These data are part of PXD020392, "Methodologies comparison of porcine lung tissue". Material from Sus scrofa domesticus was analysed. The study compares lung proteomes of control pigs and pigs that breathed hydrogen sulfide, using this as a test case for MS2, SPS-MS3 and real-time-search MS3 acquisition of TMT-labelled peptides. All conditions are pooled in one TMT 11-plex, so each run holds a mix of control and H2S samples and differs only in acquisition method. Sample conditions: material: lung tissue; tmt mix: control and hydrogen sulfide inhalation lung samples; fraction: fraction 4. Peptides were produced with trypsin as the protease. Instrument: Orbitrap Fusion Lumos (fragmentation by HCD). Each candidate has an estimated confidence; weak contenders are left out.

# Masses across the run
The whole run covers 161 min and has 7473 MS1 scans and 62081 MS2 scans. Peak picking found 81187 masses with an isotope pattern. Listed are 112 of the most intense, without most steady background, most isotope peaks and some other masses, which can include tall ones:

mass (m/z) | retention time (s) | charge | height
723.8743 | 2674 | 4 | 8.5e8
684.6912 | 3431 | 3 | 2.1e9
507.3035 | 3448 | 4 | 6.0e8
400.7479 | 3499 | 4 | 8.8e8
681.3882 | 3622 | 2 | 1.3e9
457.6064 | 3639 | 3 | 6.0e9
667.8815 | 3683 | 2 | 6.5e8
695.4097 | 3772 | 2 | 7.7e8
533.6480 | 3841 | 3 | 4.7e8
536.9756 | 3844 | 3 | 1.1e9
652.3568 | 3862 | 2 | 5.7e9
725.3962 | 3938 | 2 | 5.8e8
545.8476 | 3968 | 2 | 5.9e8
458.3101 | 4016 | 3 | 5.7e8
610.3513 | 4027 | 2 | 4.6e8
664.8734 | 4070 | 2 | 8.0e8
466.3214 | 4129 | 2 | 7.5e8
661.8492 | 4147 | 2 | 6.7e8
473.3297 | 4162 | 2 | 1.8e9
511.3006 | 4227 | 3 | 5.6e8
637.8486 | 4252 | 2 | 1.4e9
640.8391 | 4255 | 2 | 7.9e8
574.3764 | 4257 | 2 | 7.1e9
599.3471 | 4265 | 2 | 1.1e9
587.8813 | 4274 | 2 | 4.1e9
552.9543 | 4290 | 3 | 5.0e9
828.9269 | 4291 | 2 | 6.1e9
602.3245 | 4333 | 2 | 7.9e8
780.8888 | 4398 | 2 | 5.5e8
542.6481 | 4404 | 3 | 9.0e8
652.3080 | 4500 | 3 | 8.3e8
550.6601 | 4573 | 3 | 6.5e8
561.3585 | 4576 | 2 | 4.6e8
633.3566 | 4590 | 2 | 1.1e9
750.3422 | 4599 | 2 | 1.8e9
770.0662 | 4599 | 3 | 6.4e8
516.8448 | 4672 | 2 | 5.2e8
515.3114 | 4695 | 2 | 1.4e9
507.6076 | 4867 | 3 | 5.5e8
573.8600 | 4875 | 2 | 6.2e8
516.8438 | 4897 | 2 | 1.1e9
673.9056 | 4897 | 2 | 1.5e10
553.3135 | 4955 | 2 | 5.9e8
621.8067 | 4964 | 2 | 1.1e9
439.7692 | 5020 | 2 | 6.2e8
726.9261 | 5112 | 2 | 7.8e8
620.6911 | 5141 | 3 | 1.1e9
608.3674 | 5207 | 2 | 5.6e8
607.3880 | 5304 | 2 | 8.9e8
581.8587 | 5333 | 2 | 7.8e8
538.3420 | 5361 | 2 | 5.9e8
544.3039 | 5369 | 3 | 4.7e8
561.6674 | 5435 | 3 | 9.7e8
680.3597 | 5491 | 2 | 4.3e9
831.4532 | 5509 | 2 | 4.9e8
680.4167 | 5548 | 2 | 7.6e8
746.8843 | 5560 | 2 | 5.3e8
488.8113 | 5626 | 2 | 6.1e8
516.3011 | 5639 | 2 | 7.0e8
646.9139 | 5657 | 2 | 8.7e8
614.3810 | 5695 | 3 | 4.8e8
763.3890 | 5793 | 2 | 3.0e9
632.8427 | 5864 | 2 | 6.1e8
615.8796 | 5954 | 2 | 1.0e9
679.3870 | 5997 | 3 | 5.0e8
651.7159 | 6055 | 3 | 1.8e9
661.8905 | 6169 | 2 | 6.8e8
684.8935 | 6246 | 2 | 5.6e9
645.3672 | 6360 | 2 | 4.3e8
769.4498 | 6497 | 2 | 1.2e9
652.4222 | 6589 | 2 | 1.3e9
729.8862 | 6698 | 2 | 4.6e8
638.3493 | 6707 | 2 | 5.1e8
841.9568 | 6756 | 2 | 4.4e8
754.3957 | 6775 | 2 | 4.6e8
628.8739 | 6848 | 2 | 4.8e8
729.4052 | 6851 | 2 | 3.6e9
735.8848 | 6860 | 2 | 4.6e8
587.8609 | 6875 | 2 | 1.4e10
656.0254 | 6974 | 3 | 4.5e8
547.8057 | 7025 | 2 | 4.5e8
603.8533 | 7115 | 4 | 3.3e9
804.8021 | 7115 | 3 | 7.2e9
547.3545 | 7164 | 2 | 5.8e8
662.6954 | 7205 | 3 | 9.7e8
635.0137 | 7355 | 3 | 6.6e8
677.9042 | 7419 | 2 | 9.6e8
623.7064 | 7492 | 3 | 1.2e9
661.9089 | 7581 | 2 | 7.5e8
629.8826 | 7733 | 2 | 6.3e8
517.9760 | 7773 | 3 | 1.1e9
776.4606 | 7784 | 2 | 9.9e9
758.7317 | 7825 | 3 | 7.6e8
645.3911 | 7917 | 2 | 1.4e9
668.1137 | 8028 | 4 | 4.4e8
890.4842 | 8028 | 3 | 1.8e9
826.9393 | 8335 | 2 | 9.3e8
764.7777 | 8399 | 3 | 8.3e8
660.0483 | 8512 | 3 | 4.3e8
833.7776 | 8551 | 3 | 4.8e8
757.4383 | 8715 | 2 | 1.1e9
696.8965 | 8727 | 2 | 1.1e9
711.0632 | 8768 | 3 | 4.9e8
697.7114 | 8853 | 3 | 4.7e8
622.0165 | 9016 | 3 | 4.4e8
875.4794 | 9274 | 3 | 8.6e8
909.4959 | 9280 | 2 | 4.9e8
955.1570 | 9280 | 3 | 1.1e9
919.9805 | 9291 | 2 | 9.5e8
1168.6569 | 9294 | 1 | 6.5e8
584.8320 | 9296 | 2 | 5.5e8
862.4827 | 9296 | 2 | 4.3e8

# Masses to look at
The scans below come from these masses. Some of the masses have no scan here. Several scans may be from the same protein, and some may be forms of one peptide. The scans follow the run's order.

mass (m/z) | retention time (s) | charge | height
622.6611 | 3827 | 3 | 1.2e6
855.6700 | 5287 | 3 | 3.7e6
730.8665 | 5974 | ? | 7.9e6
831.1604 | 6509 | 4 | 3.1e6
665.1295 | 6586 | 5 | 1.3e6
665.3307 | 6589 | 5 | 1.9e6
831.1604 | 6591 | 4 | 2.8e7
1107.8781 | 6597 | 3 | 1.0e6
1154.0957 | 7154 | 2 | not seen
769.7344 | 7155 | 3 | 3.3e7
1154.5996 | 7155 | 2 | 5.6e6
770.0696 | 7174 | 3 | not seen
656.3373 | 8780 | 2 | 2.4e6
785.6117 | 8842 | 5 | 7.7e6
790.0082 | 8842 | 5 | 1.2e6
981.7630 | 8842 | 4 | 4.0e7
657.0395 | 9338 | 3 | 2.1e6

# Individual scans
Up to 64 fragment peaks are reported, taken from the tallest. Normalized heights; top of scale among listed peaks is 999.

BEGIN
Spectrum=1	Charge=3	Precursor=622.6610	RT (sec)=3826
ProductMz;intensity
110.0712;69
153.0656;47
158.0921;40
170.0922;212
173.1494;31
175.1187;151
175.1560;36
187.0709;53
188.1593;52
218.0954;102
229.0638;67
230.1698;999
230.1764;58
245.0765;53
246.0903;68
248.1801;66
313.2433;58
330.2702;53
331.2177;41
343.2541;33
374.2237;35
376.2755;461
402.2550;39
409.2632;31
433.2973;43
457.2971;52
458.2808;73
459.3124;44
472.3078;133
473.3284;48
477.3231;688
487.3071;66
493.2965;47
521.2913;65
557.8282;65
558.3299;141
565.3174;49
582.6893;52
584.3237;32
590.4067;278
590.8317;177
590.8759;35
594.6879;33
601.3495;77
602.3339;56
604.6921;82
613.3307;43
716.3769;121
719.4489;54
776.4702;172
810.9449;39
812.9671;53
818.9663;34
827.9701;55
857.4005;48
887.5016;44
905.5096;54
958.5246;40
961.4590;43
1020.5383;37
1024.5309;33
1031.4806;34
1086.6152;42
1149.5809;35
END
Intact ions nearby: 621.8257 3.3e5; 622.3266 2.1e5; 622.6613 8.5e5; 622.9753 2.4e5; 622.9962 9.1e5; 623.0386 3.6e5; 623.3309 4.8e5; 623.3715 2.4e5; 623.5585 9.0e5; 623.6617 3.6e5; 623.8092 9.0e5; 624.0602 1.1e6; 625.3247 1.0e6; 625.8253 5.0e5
Explained peaks:
- a2, 218.0954
- b2-17, 229.0638
- intact tag, 230.1698
- b2, 246.0903
- y1, 376.2755
- y2-18, 459.3124
- y2, 477.3231
- int. K[+229.1629]ED-18, 584.3237
- y3, 590.4067
- int. NK[+229.1629]E, 601.3495
- int. K[+229.1629]ED, 602.3339
- int. NK[+229.1629]ED, 716.3769
- y4, 719.4489
- y5, 776.4702
- y10^2, 810.9449
- y6-18, 887.5016
- y6, 905.5096
- b6, 961.4590
- y7, 1020.5383
- y8, 1149.5809
Top candidate: NMNK[+229.1629]EDEGEITK[+229.1629]
ID confidence: 99%
Not ruled out: none

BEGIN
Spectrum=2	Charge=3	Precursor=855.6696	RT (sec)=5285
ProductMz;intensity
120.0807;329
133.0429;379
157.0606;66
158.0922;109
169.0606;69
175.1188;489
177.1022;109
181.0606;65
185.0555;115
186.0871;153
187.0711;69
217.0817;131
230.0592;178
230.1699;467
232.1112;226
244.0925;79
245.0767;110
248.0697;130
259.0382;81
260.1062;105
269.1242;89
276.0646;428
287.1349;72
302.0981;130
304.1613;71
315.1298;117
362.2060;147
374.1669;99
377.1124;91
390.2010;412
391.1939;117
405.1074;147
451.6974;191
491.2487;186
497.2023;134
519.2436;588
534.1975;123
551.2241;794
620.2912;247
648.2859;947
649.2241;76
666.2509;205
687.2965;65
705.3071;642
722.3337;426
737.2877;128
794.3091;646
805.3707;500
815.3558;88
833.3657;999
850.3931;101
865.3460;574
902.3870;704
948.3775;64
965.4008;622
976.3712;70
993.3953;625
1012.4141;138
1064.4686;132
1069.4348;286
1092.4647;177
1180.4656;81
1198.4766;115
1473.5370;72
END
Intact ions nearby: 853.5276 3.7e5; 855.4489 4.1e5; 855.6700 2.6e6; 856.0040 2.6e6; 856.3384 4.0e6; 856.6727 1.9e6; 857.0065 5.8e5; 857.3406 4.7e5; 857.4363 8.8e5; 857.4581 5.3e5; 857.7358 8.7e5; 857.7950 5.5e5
Explained peaks:
- immonium F, 120.0807
- immonium C(cam), 133.0429
- y1-17, 158.0922
- int. EG-18, 169.0606
- y1, 175.1188
- int. GQ, 186.0871
- int. EG, 187.0711
- int. SE, 217.0817
- int. C[+57.0215]S-18, 230.0592
- intact tag, 230.1699
- int. C[+57.0215]V-28, 232.1112
- int. GAD, 244.0925
- int. DE, 245.0767
- int. C[+57.0215]S, 248.0697
- int. C[+57.0215]V, 260.1062
- int. C[+57.0215]D, 276.0646
- y2-17, 287.1349
- int. DEG, 302.0981
- y2, 304.1613
- int. EGQ, 315.1298
- a1, 362.2060
- y3-17, 374.1669
- int. C[+57.0215]SE, 377.1124
- b1, 390.2010
- y3, 391.1939
- int. C[+57.0215]DE, 405.1074
- a2, 491.2487
- b2, 519.2436
- y4-17, 534.1975
- y4, 551.2241
- a3, 620.2912
- b3, 648.2859
- y5-17, 649.2241
- y5, 666.2509
- b4-18, 687.2965
- b4, 705.3071
- y6, 737.2877
- y7, 794.3091
- a5, 805.3707
- b5-18, 815.3558
- b5, 833.3657
- y8, 865.3460
- a6, 965.4008
- b6-17, 976.3712
- b6, 993.3953
- y9, 1012.4141
- a7, 1064.4686
- y10, 1069.4348
- b7, 1092.4647
- y11-18, 1180.4656
- y11, 1198.4766
- y13, 1473.5370
Top candidate: [+229.1629]-C[+57.0215]EEGQC[+57.0215]VC[+57.0215]DEGFAGADC[+57.0215]SER
ID confidence: 99%
Not ruled out: none

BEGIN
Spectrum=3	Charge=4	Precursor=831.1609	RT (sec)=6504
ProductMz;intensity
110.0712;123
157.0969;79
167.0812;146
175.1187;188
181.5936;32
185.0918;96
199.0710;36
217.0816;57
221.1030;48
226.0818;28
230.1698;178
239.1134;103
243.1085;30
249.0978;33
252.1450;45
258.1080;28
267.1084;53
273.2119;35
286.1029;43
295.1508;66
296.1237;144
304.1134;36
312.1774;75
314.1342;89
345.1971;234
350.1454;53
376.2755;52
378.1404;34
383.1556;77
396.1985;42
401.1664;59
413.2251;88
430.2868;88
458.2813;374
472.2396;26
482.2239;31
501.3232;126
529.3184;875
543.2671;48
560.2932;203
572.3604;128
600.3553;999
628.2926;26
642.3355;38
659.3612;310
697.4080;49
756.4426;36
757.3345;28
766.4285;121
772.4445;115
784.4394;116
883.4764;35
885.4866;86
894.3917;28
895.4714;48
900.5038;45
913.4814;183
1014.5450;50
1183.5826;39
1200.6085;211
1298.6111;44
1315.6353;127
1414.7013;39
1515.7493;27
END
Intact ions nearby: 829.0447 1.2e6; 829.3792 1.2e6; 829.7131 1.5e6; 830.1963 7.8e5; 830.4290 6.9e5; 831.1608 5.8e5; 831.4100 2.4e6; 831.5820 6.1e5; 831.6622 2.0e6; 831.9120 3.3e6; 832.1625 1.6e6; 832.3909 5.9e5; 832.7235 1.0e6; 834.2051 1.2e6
Explained peaks:
- immonium H, 110.0712
- int. PS-28, 157.0969
- int. PS-18, 167.0812
- y1, 175.1187
- int. PS, 185.0918
- int. SE-18, 199.0710
- int. SE, 217.0816
- int. HT-18, 221.1030
- intact tag, 230.1698
- int. HT, 239.1134
- int. NQ, 243.1085
- int. EH-18, 249.0978
- int. QE, 258.1080
- int. EH, 267.1084
- int. SES-18, 286.1029
- y2-17, 295.1508
- int. PSE-18, 296.1237
- int. SES, 304.1134
- y2, 312.1774
- int. PSE, 314.1342
- b1, 345.1971
- y3-17, 396.1985
- int. SEPS, 401.1664
- y3, 413.2251
- a2, 430.2868
- b2, 458.2813
- y12^3, 472.2396
- a3, 501.3232
- b3, 529.3184
- y4-17, 543.2671
- y4, 560.2932
- a4, 572.3604
- b4, 600.3553
- int. PSESVQ, 628.2926
- y5-17, 642.3355
- y5, 659.3612
- b5, 697.4080
- a6, 756.4426
- b6-18, 766.4285
- y6, 772.4445
- b6, 784.4394
- y7-17, 883.4764
- a7, 885.4866
- b7-18, 895.4714
- y7, 900.5038
- b7, 913.4814
- y8, 1014.5450
- y10-17, 1183.5826
- y10, 1200.6085
- y11-17, 1298.6111
- y11, 1315.6353
- y12, 1414.7013
- y13, 1515.7493
Top candidate: [+229.1629]-DLAAPSEPSESVQEHTVDGENQIVFTHR
ID confidence: 99%
Not ruled out: none

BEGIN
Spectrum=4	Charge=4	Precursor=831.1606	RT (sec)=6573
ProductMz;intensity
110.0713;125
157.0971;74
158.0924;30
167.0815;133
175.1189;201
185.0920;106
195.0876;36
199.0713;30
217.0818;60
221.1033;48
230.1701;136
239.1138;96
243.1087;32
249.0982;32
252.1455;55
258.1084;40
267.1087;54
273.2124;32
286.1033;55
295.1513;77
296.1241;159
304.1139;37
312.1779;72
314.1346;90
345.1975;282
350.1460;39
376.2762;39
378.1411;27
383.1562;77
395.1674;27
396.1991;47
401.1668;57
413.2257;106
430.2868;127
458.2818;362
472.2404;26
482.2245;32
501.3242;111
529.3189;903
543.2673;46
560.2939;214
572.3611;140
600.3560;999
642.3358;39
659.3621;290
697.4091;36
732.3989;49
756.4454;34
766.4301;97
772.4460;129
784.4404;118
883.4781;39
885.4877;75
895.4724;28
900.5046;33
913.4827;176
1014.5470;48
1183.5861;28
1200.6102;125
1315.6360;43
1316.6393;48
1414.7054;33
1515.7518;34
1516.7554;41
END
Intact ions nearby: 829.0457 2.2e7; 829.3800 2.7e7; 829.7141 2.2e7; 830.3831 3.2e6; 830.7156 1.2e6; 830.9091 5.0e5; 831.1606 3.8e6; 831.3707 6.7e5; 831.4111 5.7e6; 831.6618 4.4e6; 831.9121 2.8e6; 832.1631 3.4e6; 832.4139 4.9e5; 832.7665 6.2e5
Same precursor as scan 3. Shared peaks include that scan's y6, y7, y8, y10, y11, y12, y12^3 and y13.
Explained peaks:
- immonium H, 110.0713
- int. PS-28, 157.0971
- y1-17, 158.0924
- int. PS-18, 167.0815
- y1, 175.1189
- int. PS, 185.0920
- int. SE-18, 199.0713
- int. SE, 217.0818
- int. HT-18, 221.1033
- intact tag, 230.1701
- int. HT, 239.1138
- int. NQ, 243.1087
- int. EH-18, 249.0982
- int. QE, 258.1084
- int. EH, 267.1087
- int. SES-18, 286.1033
- y2-17, 295.1513
- int. PSE-18, 296.1241
- int. SES, 304.1139
- y2, 312.1779
- int. PSE, 314.1346
- b1, 345.1975
- int. QEH, 395.1674
- y3-17, 396.1991
- int. SEPS, 401.1668
- y3, 413.2257
- a2, 430.2868
- b2, 458.2818
- y12^3, 472.2404
- a3, 501.3242
- b3, 529.3189
- y4-17, 543.2673
- y4, 560.2939
- a4, 572.3611
- b4, 600.3560
- y5-17, 642.3358
- y5, 659.3621
- b5, 697.4091
- a6, 756.4454
- b6-18, 766.4301
- y6, 772.4460
- b6, 784.4404
- y7-17, 883.4781
- a7, 885.4877
- b7-18, 895.4724
- y7, 900.5046
- b7, 913.4827
- y8, 1014.5470
- y10-17, 1183.5861
- y10, 1200.6102
- y11, 1315.6360
- y11 iso1, 1316.6393
- y12, 1414.7054
- y13, 1515.7518
- y13 iso1, 1516.7554
Top candidate: [+229.1629]-DLAAPSEPSESVQEHTVDGENQIVFTHR
ID confidence: 99%
Not ruled out: none

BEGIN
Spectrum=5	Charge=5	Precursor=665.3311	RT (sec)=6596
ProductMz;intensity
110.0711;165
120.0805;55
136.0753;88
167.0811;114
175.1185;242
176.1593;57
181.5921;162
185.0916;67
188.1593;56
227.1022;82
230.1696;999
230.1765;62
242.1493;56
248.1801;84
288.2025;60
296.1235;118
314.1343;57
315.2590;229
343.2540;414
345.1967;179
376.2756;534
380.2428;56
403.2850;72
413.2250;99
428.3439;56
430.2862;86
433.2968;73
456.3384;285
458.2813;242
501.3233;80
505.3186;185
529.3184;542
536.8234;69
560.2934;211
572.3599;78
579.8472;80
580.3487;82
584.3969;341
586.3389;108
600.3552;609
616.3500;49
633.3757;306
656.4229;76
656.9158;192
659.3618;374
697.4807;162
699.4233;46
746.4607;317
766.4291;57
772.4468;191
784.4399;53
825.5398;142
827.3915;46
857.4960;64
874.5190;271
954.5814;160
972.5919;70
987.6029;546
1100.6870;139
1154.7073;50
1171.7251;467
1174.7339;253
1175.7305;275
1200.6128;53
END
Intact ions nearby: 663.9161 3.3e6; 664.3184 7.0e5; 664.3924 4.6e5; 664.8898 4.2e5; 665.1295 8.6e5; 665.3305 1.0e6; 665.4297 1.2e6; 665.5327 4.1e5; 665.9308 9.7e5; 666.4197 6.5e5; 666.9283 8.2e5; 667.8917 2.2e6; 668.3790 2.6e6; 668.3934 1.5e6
Explained peaks:
- immonium H, 110.0711
- immonium F, 120.0805
- y1, 175.1185
- intact tag, 230.1696
- int. PSE-18, 296.1235
- int. PSE, 314.1343
- b1, 345.1967
- y3, 413.2250
- a2, 430.2862
- b2, 458.2813
- a3, 501.3233
- b3, 529.3184
- y4, 560.2934
- a4, 572.3599
- b4, 600.3552
- y5, 659.3618
- b6-18, 766.4291
- y6, 772.4468
- b6, 784.4399
- y10, 1200.6128
Top candidate: [+229.1629]-DLAAPSEPSESVQEHTVDGENQIVFTHR via the M+1 peak
ID confidence: 90%
Not ruled out: none

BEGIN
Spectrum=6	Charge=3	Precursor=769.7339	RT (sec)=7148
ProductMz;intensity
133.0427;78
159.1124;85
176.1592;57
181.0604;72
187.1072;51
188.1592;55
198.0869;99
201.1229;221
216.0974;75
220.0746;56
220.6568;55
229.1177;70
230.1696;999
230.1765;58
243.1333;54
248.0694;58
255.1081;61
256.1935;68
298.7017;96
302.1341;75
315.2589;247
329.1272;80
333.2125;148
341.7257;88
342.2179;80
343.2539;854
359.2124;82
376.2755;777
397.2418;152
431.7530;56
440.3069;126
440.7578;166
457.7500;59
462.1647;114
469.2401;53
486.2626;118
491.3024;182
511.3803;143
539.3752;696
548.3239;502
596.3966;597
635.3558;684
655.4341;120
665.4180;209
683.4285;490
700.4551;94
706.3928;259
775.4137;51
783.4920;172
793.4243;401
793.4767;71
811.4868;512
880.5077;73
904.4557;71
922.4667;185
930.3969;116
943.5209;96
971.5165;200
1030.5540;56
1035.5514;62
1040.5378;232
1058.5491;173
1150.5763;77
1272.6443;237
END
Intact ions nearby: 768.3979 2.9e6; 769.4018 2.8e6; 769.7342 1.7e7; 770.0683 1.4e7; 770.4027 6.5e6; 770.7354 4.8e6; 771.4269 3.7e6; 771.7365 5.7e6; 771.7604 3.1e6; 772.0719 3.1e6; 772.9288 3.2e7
Explained peaks:
- immonium C(cam), 133.0427
- int. SV-28, 159.1124
- int. SV, 187.1072
- int. SQ-18, 198.0869
- int. DL-28, 201.1229
- int. SQ, 216.0974
- int. C[+57.0215]S-28, 220.0746
- int. DL, 229.1177
- intact tag, 230.1696
- int. LE, 243.1333
- int. C[+57.0215]S, 248.0694
- int. SVD, 302.1341
- a1, 315.2589
- b1, 343.2539
- y1, 376.2755
- b2, 440.3069
- int. C[+57.0215]SVD, 462.1647
- int. PVGSQ, 469.2401
- y2, 491.3024
- a3, 511.3803
- b3, 539.3752
- y3, 548.3239
- b4, 596.3966
- y4, 635.3558
- a5, 655.4341
- b5-18, 665.4180
- b5, 683.4285
- y5, 706.3928
- y6-18, 775.4137
- a6, 783.4920
- y6, 793.4243
- b6-18, 793.4767
- b6, 811.4868
- y7-18, 904.4557
- y7, 922.4667
- a7, 943.5209
- b7, 971.5165
- a8, 1030.5540
- y8, 1035.5514
- b8-18, 1040.5378
- b8, 1058.5491
- y9, 1150.5763
- b10, 1272.6443
Top candidate: [+229.1629]-LPVGSQC[+57.0215]SVDLESASGDK[+229.1629]
ID confidence: 99%
Not ruled out: none

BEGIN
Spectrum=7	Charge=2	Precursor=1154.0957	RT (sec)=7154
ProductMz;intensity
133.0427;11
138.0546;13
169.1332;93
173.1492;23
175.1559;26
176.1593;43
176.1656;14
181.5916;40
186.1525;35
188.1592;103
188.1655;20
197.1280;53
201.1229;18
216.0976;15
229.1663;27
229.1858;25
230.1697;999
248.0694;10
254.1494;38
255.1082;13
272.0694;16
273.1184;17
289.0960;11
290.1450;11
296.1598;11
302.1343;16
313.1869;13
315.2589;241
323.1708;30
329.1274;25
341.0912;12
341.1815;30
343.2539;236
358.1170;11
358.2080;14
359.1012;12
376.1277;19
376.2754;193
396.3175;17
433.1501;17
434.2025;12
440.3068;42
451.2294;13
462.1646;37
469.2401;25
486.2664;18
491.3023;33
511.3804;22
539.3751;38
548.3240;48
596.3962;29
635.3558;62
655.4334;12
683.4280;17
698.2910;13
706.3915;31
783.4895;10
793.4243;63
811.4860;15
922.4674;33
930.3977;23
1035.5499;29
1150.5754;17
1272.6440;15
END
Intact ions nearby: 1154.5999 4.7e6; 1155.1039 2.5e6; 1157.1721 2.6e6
The same neutral mass as scan 6, at another charge and at about the same time. Recurring here: that scan's y2, y3, y4, y5, y6, y7, y8 and y9.
Explained peaks:
- immonium C(cam), 133.0427
- int. ASG, 216.0976
- intact tag, 230.1697
- int. PVG, 254.1494
- int. GSQ-18, 255.1082
- int. GSQ, 273.1184
- int. SVD, 302.1343
- a1, 315.2589
- int. PVGS, 341.1815
- b1, 343.2539
- int. SQC[+57.0215]-18, 358.1170
- int. SQC[+57.0215], 376.1277
- y1, 376.2754
- int. GSQC[+57.0215], 433.1501
- b2, 440.3068
- int. C[+57.0215]SVD, 462.1646
- int. PVGSQ, 469.2401
- y2, 491.3023
- a3, 511.3804
- b3, 539.3751
- y3, 548.3240
- b4, 596.3962
- y4, 635.3558
- a5, 655.4334
- b5, 683.4280
- y5, 706.3915
- a6, 783.4895
- y6, 793.4243
- b6, 811.4860
- y7, 922.4674
- y8, 1035.5499
- y9, 1150.5754
- b10, 1272.6440
Top candidate: [+229.1629]-LPVGSQC[+57.0215]SVDLESASGDK[+229.1629]
ID confidence: 99%
Not ruled out: none

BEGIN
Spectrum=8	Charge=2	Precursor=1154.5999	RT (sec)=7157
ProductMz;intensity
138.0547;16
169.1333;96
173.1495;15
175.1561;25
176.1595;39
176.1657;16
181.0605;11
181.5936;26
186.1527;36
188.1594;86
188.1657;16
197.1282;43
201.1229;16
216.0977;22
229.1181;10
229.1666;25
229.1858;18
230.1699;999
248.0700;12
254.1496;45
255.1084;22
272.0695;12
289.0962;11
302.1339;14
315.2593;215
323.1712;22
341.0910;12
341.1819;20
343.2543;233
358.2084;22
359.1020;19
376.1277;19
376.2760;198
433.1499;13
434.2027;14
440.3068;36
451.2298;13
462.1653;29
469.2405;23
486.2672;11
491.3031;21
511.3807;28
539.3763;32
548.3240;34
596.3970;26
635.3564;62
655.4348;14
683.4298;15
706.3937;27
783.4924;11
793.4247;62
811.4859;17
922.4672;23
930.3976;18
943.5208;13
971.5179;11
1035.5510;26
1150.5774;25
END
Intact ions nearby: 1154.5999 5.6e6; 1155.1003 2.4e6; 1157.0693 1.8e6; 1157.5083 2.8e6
Explained peaks:
- int. ASG, 216.0977
- intact tag, 230.1699
- int. PVG, 254.1496
- int. SVD, 302.1339
- a1, 315.2593
- int. PVGS, 341.1819
- b1, 343.2543
- int. SQC[+57.0215], 376.1277
- y1, 376.2760
- int. GSQC[+57.0215], 433.1499
- b2, 440.3068
- int. C[+57.0215]SVD, 462.1653
- int. PVGSQ, 469.2405
- y2, 491.3031
- a3, 511.3807
- b3, 539.3763
- y3, 548.3240
- b4, 596.3970
- y4, 635.3564
- a5, 655.4348
- b5, 683.4298
- y5, 706.3937
- a6, 783.4924
- y6, 793.4247
- b6, 811.4859
- y7, 922.4672
- a7, 943.5208
- b7, 971.5179
- y8, 1035.5510
- y9, 1150.5774
Top candidate: [+229.1629]-LPVGSQC[+57.0215]SVDLESASGDK[+229.1629] via the M+1 peak
ID confidence: 99%
Not ruled out: none

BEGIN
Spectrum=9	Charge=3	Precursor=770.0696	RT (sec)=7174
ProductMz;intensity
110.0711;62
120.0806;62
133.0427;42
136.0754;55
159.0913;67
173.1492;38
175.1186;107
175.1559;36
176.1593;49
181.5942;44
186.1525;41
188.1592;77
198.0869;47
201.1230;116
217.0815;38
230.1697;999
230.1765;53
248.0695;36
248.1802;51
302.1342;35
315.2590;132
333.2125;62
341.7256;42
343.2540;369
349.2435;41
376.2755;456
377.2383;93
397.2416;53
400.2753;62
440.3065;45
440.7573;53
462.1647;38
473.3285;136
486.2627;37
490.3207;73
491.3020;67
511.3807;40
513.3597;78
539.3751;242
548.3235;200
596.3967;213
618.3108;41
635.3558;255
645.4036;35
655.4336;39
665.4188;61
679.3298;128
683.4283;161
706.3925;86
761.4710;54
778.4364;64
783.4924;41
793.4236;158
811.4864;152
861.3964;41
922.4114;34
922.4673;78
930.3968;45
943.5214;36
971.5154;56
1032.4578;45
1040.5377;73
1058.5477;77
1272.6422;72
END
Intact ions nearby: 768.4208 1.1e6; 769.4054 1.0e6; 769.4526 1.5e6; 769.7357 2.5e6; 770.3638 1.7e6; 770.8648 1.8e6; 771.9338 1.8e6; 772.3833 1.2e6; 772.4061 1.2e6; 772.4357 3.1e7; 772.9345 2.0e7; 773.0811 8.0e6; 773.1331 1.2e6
Explained peaks:
- immonium C(cam), 133.0427
- int. ES, 217.0815
- intact tag, 230.1697
- int. C[+57.0215]S, 248.0695
- int. SVD, 302.1342
- a1, 315.2590
- b1, 343.2540
- y1, 376.2755
- b2, 440.3065
- int. C[+57.0215]SVD, 462.1647
- y2, 491.3020
- a3, 511.3807
- b3, 539.3751
- y3, 548.3235
- b4, 596.3967
- y4, 635.3558
- a5, 655.4336
- b5-18, 665.4188
- b5, 683.4283
- y5, 706.3925
- a6, 783.4924
- y6, 793.4236
- b6, 811.4864
- y7, 922.4673
- a7, 943.5214
- b7, 971.5154
- b8-18, 1040.5377
- b8, 1058.5477
- b10, 1272.6422
Top candidate: [+229.1629]-LPVGSQC[+57.0215]SVDLESASGDK[+229.1629] via the M+1 peak
ID confidence: 99%
Not ruled out: none

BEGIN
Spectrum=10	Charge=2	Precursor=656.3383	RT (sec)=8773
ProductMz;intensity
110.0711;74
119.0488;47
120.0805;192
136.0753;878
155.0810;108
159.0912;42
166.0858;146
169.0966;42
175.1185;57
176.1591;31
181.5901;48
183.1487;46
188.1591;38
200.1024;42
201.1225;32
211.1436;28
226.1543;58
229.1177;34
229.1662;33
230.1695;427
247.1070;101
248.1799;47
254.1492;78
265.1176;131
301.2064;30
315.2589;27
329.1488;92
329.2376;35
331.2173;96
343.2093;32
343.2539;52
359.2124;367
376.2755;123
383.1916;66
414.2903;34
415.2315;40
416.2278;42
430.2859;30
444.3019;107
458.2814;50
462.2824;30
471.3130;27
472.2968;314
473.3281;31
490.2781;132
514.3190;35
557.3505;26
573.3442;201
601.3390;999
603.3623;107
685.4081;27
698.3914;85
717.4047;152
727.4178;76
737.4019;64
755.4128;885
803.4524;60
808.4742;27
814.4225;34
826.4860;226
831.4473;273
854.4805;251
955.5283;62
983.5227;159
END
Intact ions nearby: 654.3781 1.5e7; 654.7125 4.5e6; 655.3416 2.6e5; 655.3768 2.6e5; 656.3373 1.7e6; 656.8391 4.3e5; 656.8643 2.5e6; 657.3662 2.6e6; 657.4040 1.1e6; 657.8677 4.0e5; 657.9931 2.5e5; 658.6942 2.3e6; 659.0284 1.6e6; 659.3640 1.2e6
Explained peaks:
- immonium F, 120.0805
- immonium Y, 136.0753
- int. PG, 155.0810
- y1, 166.0858
- int. VE-28, 201.1225
- int. VE, 229.1177
- intact tag, 230.1695
- int. PGV, 254.1492
- y2, 329.1488
- a1, 331.2173
- b1, 359.2124
- int. EPGV, 383.1916
- a2, 444.3019
- b2, 472.2968
- a3, 573.3442
- b3, 601.3390
- b4, 698.3914
- a5, 727.4178
- b5-18, 737.4019
- b5, 755.4128
- a6, 826.4860
- b6, 854.4805
- a7, 955.5283
- b7, 983.5227
Top candidate: [+229.1629]-ELEPGVEYF
ID confidence: 99%
Not ruled out: none

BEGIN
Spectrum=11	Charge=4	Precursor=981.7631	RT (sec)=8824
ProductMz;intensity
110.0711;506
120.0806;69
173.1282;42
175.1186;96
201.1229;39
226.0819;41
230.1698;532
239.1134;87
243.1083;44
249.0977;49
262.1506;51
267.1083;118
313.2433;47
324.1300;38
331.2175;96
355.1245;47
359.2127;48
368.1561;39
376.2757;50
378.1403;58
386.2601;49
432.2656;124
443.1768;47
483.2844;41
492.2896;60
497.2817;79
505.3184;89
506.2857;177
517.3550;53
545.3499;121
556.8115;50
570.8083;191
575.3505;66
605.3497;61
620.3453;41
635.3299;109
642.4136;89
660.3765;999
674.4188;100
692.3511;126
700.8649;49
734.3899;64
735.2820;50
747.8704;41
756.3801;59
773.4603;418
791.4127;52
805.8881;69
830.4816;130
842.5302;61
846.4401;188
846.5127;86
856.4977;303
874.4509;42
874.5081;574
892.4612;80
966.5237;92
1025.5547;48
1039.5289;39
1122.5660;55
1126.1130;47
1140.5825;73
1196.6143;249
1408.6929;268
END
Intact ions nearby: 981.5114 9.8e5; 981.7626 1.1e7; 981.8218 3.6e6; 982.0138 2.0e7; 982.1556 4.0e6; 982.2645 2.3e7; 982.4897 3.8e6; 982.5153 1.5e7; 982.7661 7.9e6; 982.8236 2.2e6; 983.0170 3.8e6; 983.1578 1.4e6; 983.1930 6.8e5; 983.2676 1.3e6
Explained peaks:
- immonium H, 110.0711
- int. SI-28, 173.1282
- y1, 175.1186
- int. SI, 201.1229
- intact tag, 230.1698
- int. TH, 239.1134
- int. NQ, 243.1083
- int. HE-18, 249.0977
- y2, 262.1506
- int. HE, 267.1083
- b1, 331.2175
- int. THE, 368.1561
- b2, 432.2656
- int. PDTE, 443.1768
- b7-18^2, 497.2817
- b7^2, 506.2857
- a3, 517.3550
- b3, 545.3499
- b8^2, 570.8083
- y5, 575.3505
- b9^2, 635.3299
- int. GNLK[+229.1629], 642.4136
- b4, 660.3765
- y6, 674.4188
- b10^2, 692.3511
- int. PDTEYE, 735.2820
- b11-17^2, 747.8704
- b11^2, 756.3801
- b5, 773.4603
- a6, 846.5127
- b6-18, 856.4977
- b6, 874.5081
- y8, 966.5237
- y16^2, 1025.5547
- y10, 1196.6143
- y12, 1408.6929
Top candidate: [+229.1629]-TTIDLTHEENQYSIGNLK[+229.1629]PDTEYEVSLISR
ID confidence: 99%
Not ruled out: none
Likely interfering peptide: [+229.1629]-EFVEGTFTFHADLC[+57.0215]TLPEDEK[+229.1629] (3+, m/z 981.82): y1 376.2757, y2 505.3184, b3 605.3497, y3 620.3453, b4 734.3899, b5 791.4127, y5 846.4401, b6 892.4612, b7 1039.5289, b8 1140.5825

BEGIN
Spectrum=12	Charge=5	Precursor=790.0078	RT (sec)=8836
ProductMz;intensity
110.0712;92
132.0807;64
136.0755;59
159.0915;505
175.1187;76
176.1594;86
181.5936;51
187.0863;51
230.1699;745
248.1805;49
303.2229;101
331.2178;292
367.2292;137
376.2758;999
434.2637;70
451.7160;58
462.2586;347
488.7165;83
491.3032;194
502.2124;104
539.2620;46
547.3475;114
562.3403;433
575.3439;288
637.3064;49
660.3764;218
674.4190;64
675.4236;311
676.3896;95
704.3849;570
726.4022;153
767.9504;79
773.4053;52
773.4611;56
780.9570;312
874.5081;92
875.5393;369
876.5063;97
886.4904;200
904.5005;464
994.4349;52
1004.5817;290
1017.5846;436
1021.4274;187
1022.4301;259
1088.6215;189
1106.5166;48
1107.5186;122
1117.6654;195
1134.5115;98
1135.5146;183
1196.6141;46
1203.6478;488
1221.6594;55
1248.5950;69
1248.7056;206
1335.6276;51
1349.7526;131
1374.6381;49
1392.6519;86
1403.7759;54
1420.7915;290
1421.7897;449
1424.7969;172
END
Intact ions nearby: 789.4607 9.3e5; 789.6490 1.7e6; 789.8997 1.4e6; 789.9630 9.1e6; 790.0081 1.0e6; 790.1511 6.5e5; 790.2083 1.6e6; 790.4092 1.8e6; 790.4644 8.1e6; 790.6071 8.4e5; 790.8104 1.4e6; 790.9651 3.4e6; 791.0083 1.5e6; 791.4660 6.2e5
Explained peaks:
- immonium H, 110.0712
- immonium Y, 136.0755
- y1, 175.1187
- intact tag, 230.1699
- a1, 303.2229
- b1, 331.2178
- b4, 660.3764
- y6, 674.4190
- b5, 773.4611
- b6, 874.5081
- y10, 1196.6141
Top candidate: [+229.1629]-TTIDLTHEENQYSIGNLK[+229.1629]PDTEYEVSLISR + a sodium ion in place of a proton (+21.982 Da) (site open)
ID confidence: 40%
Not ruled out: none

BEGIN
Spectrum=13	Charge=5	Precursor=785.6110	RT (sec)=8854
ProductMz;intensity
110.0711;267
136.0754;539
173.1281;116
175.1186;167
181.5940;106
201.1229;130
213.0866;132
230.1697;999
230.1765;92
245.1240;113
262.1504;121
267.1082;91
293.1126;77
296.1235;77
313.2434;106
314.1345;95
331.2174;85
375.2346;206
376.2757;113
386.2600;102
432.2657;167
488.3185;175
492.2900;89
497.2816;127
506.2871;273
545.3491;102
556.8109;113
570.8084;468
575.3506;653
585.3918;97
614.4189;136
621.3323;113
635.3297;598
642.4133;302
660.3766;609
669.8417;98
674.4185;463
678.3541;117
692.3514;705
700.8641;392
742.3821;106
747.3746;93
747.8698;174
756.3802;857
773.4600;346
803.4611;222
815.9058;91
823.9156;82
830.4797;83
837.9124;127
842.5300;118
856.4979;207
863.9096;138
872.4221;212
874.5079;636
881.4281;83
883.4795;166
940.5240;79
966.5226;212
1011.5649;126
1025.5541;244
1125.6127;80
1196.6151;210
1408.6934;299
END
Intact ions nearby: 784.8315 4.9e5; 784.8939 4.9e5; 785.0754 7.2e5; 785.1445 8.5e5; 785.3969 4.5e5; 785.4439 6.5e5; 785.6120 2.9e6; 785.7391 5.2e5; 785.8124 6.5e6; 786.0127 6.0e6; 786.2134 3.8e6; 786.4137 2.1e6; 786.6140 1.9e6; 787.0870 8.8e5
The same neutral mass as scan 11, at another charge and at about the same time. Recurring here: that scan's y1, y2, y5, y6, y8, y10, y12 and y16^2.
Explained peaks:
- immonium H, 110.0711
- immonium Y, 136.0754
- int. SI-28, 173.1281
- y1, 175.1186
- int. SI, 201.1229
- int. PD, 213.0866
- intact tag, 230.1697
- y2-17, 245.1240
- y2, 262.1504
- int. HE, 267.1082
- int. EY, 293.1126
- int. PDT-18, 296.1235
- int. PDT, 314.1345
- b1, 331.2174
- y3, 375.2346
- b2, 432.2657
- y4, 488.3185
- b7-18^2, 497.2816
- b7^2, 506.2871
- b3, 545.3491
- b8^2, 570.8084
- y5, 575.3506
- int. NLK[+229.1629], 585.3918
- b9^2, 635.3297
- int. GNLK[+229.1629], 642.4133
- b4, 660.3766
- y6, 674.4185
- b10^2, 692.3514
- b11-18^2, 747.3746
- b11-17^2, 747.8698
- b11^2, 756.3802
- b5, 773.4600
- y7, 803.4611
- b12^2, 837.9124
- b6-18, 856.4979
- b13-18^2, 872.4221
- b6, 874.5079
- b13^2, 881.4281
- y13^2, 883.4795
- y8, 966.5226
- b7, 1011.5649
- y16^2, 1025.5541
- y18^2, 1125.6127
- y10, 1196.6151
- y12, 1408.6934
Top candidate: [+229.1629]-TTIDLTHEENQYSIGNLK[+229.1629]PDTEYEVSLISR
ID confidence: 99%
Not ruled out: none

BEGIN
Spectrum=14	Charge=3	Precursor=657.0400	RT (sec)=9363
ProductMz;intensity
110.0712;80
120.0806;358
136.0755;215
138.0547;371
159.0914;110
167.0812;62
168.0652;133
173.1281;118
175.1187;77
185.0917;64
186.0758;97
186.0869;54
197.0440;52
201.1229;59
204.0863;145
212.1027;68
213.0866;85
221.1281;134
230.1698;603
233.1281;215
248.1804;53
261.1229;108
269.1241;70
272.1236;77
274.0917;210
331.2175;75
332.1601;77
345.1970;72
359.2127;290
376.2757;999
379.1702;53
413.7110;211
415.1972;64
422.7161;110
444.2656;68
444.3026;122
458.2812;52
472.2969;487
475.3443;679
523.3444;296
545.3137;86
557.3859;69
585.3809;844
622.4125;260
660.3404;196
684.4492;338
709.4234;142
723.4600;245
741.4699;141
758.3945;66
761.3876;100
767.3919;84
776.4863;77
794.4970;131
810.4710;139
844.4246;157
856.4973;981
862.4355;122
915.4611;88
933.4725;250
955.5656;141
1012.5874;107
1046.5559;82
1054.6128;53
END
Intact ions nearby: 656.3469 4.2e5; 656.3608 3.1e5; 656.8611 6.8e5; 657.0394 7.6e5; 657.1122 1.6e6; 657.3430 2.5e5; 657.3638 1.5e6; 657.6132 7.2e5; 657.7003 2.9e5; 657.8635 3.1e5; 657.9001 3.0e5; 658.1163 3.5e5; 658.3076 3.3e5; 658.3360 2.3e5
Explained peaks:
- immonium F, 120.0806
- immonium W, 159.0914
- intact tag, 230.1698
- b1, 345.1970
- y1, 376.2757
- b2, 444.2656
- y2, 523.3444
- b3, 545.3137
- b4, 660.3404
- y3, 709.4234
- b5, 761.3876
- y4, 810.4710
- b6-18, 844.4246
- b6, 862.4355
- b7-18, 915.4611
- b7, 933.4725
- b8, 1046.5559
Top candidate: [+229.1629]-DVTDTTALITWFK[+229.1629]
ID confidence: 99%
Not ruled out: none

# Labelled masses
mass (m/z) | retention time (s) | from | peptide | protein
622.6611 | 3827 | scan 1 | NMNK[+229.1629]EDEGEITK[+229.1629] | TNC
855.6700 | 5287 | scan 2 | [+229.1629]-C[+57.0215]EEGQC[+57.0215]VC[+57.0215]DEGFAGADC[+57.0215]SER | TNC
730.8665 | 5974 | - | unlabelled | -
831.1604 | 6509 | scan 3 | [+229.1629]-DLAAPSEPSESVQEHTVDGENQIVFTHR | TNC
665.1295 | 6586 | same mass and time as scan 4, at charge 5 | [+229.1629]-DLAAPSEPSESVQEHTVDGENQIVFTHR | TNC
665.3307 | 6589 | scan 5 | [+229.1629]-DLAAPSEPSESVQEHTVDGENQIVFTHR via the M+1 peak | TNC
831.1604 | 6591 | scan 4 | [+229.1629]-DLAAPSEPSESVQEHTVDGENQIVFTHR | TNC
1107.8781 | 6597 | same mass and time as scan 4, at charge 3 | [+229.1629]-DLAAPSEPSESVQEHTVDGENQIVFTHR | TNC
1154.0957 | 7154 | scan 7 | [+229.1629]-LPVGSQC[+57.0215]SVDLESASGDK[+229.1629] | TNC
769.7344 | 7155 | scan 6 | [+229.1629]-LPVGSQC[+57.0215]SVDLESASGDK[+229.1629] | TNC
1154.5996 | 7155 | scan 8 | [+229.1629]-LPVGSQC[+57.0215]SVDLESASGDK[+229.1629] via the M+1 peak | TNC
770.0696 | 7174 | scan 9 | [+229.1629]-LPVGSQC[+57.0215]SVDLESASGDK[+229.1629] via the M+1 peak | TNC
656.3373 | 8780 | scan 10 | [+229.1629]-ELEPGVEYF | TNC
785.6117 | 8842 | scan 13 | [+229.1629]-TTIDLTHEENQYSIGNLK[+229.1629]PDTEYEVSLISR | TNC
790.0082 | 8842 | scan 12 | [+229.1629]-TTIDLTHEENQYSIGNLK[+229.1629]PDTEYEVSLISR + a sodium ion in place of a proton (+21.982 Da) (site open) (only a guess) | TNC, if the peptide is right
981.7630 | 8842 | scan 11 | [+229.1629]-TTIDLTHEENQYSIGNLK[+229.1629]PDTEYEVSLISR | TNC
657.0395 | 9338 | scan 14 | [+229.1629]-DVTDTTALITWFK[+229.1629] | TNC

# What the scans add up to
- Scans 1, 2, 3, 4, 5, 6, 7, 8, 9, 10, 11, 13 and 14: 7 peptides of Tenascin (TNC, Q29116). These scans cover residues 58-103, 356-375, 681-689, 748-759, 813-825 and 847-876 of its 1746 residues. Scan 12 may belong here too.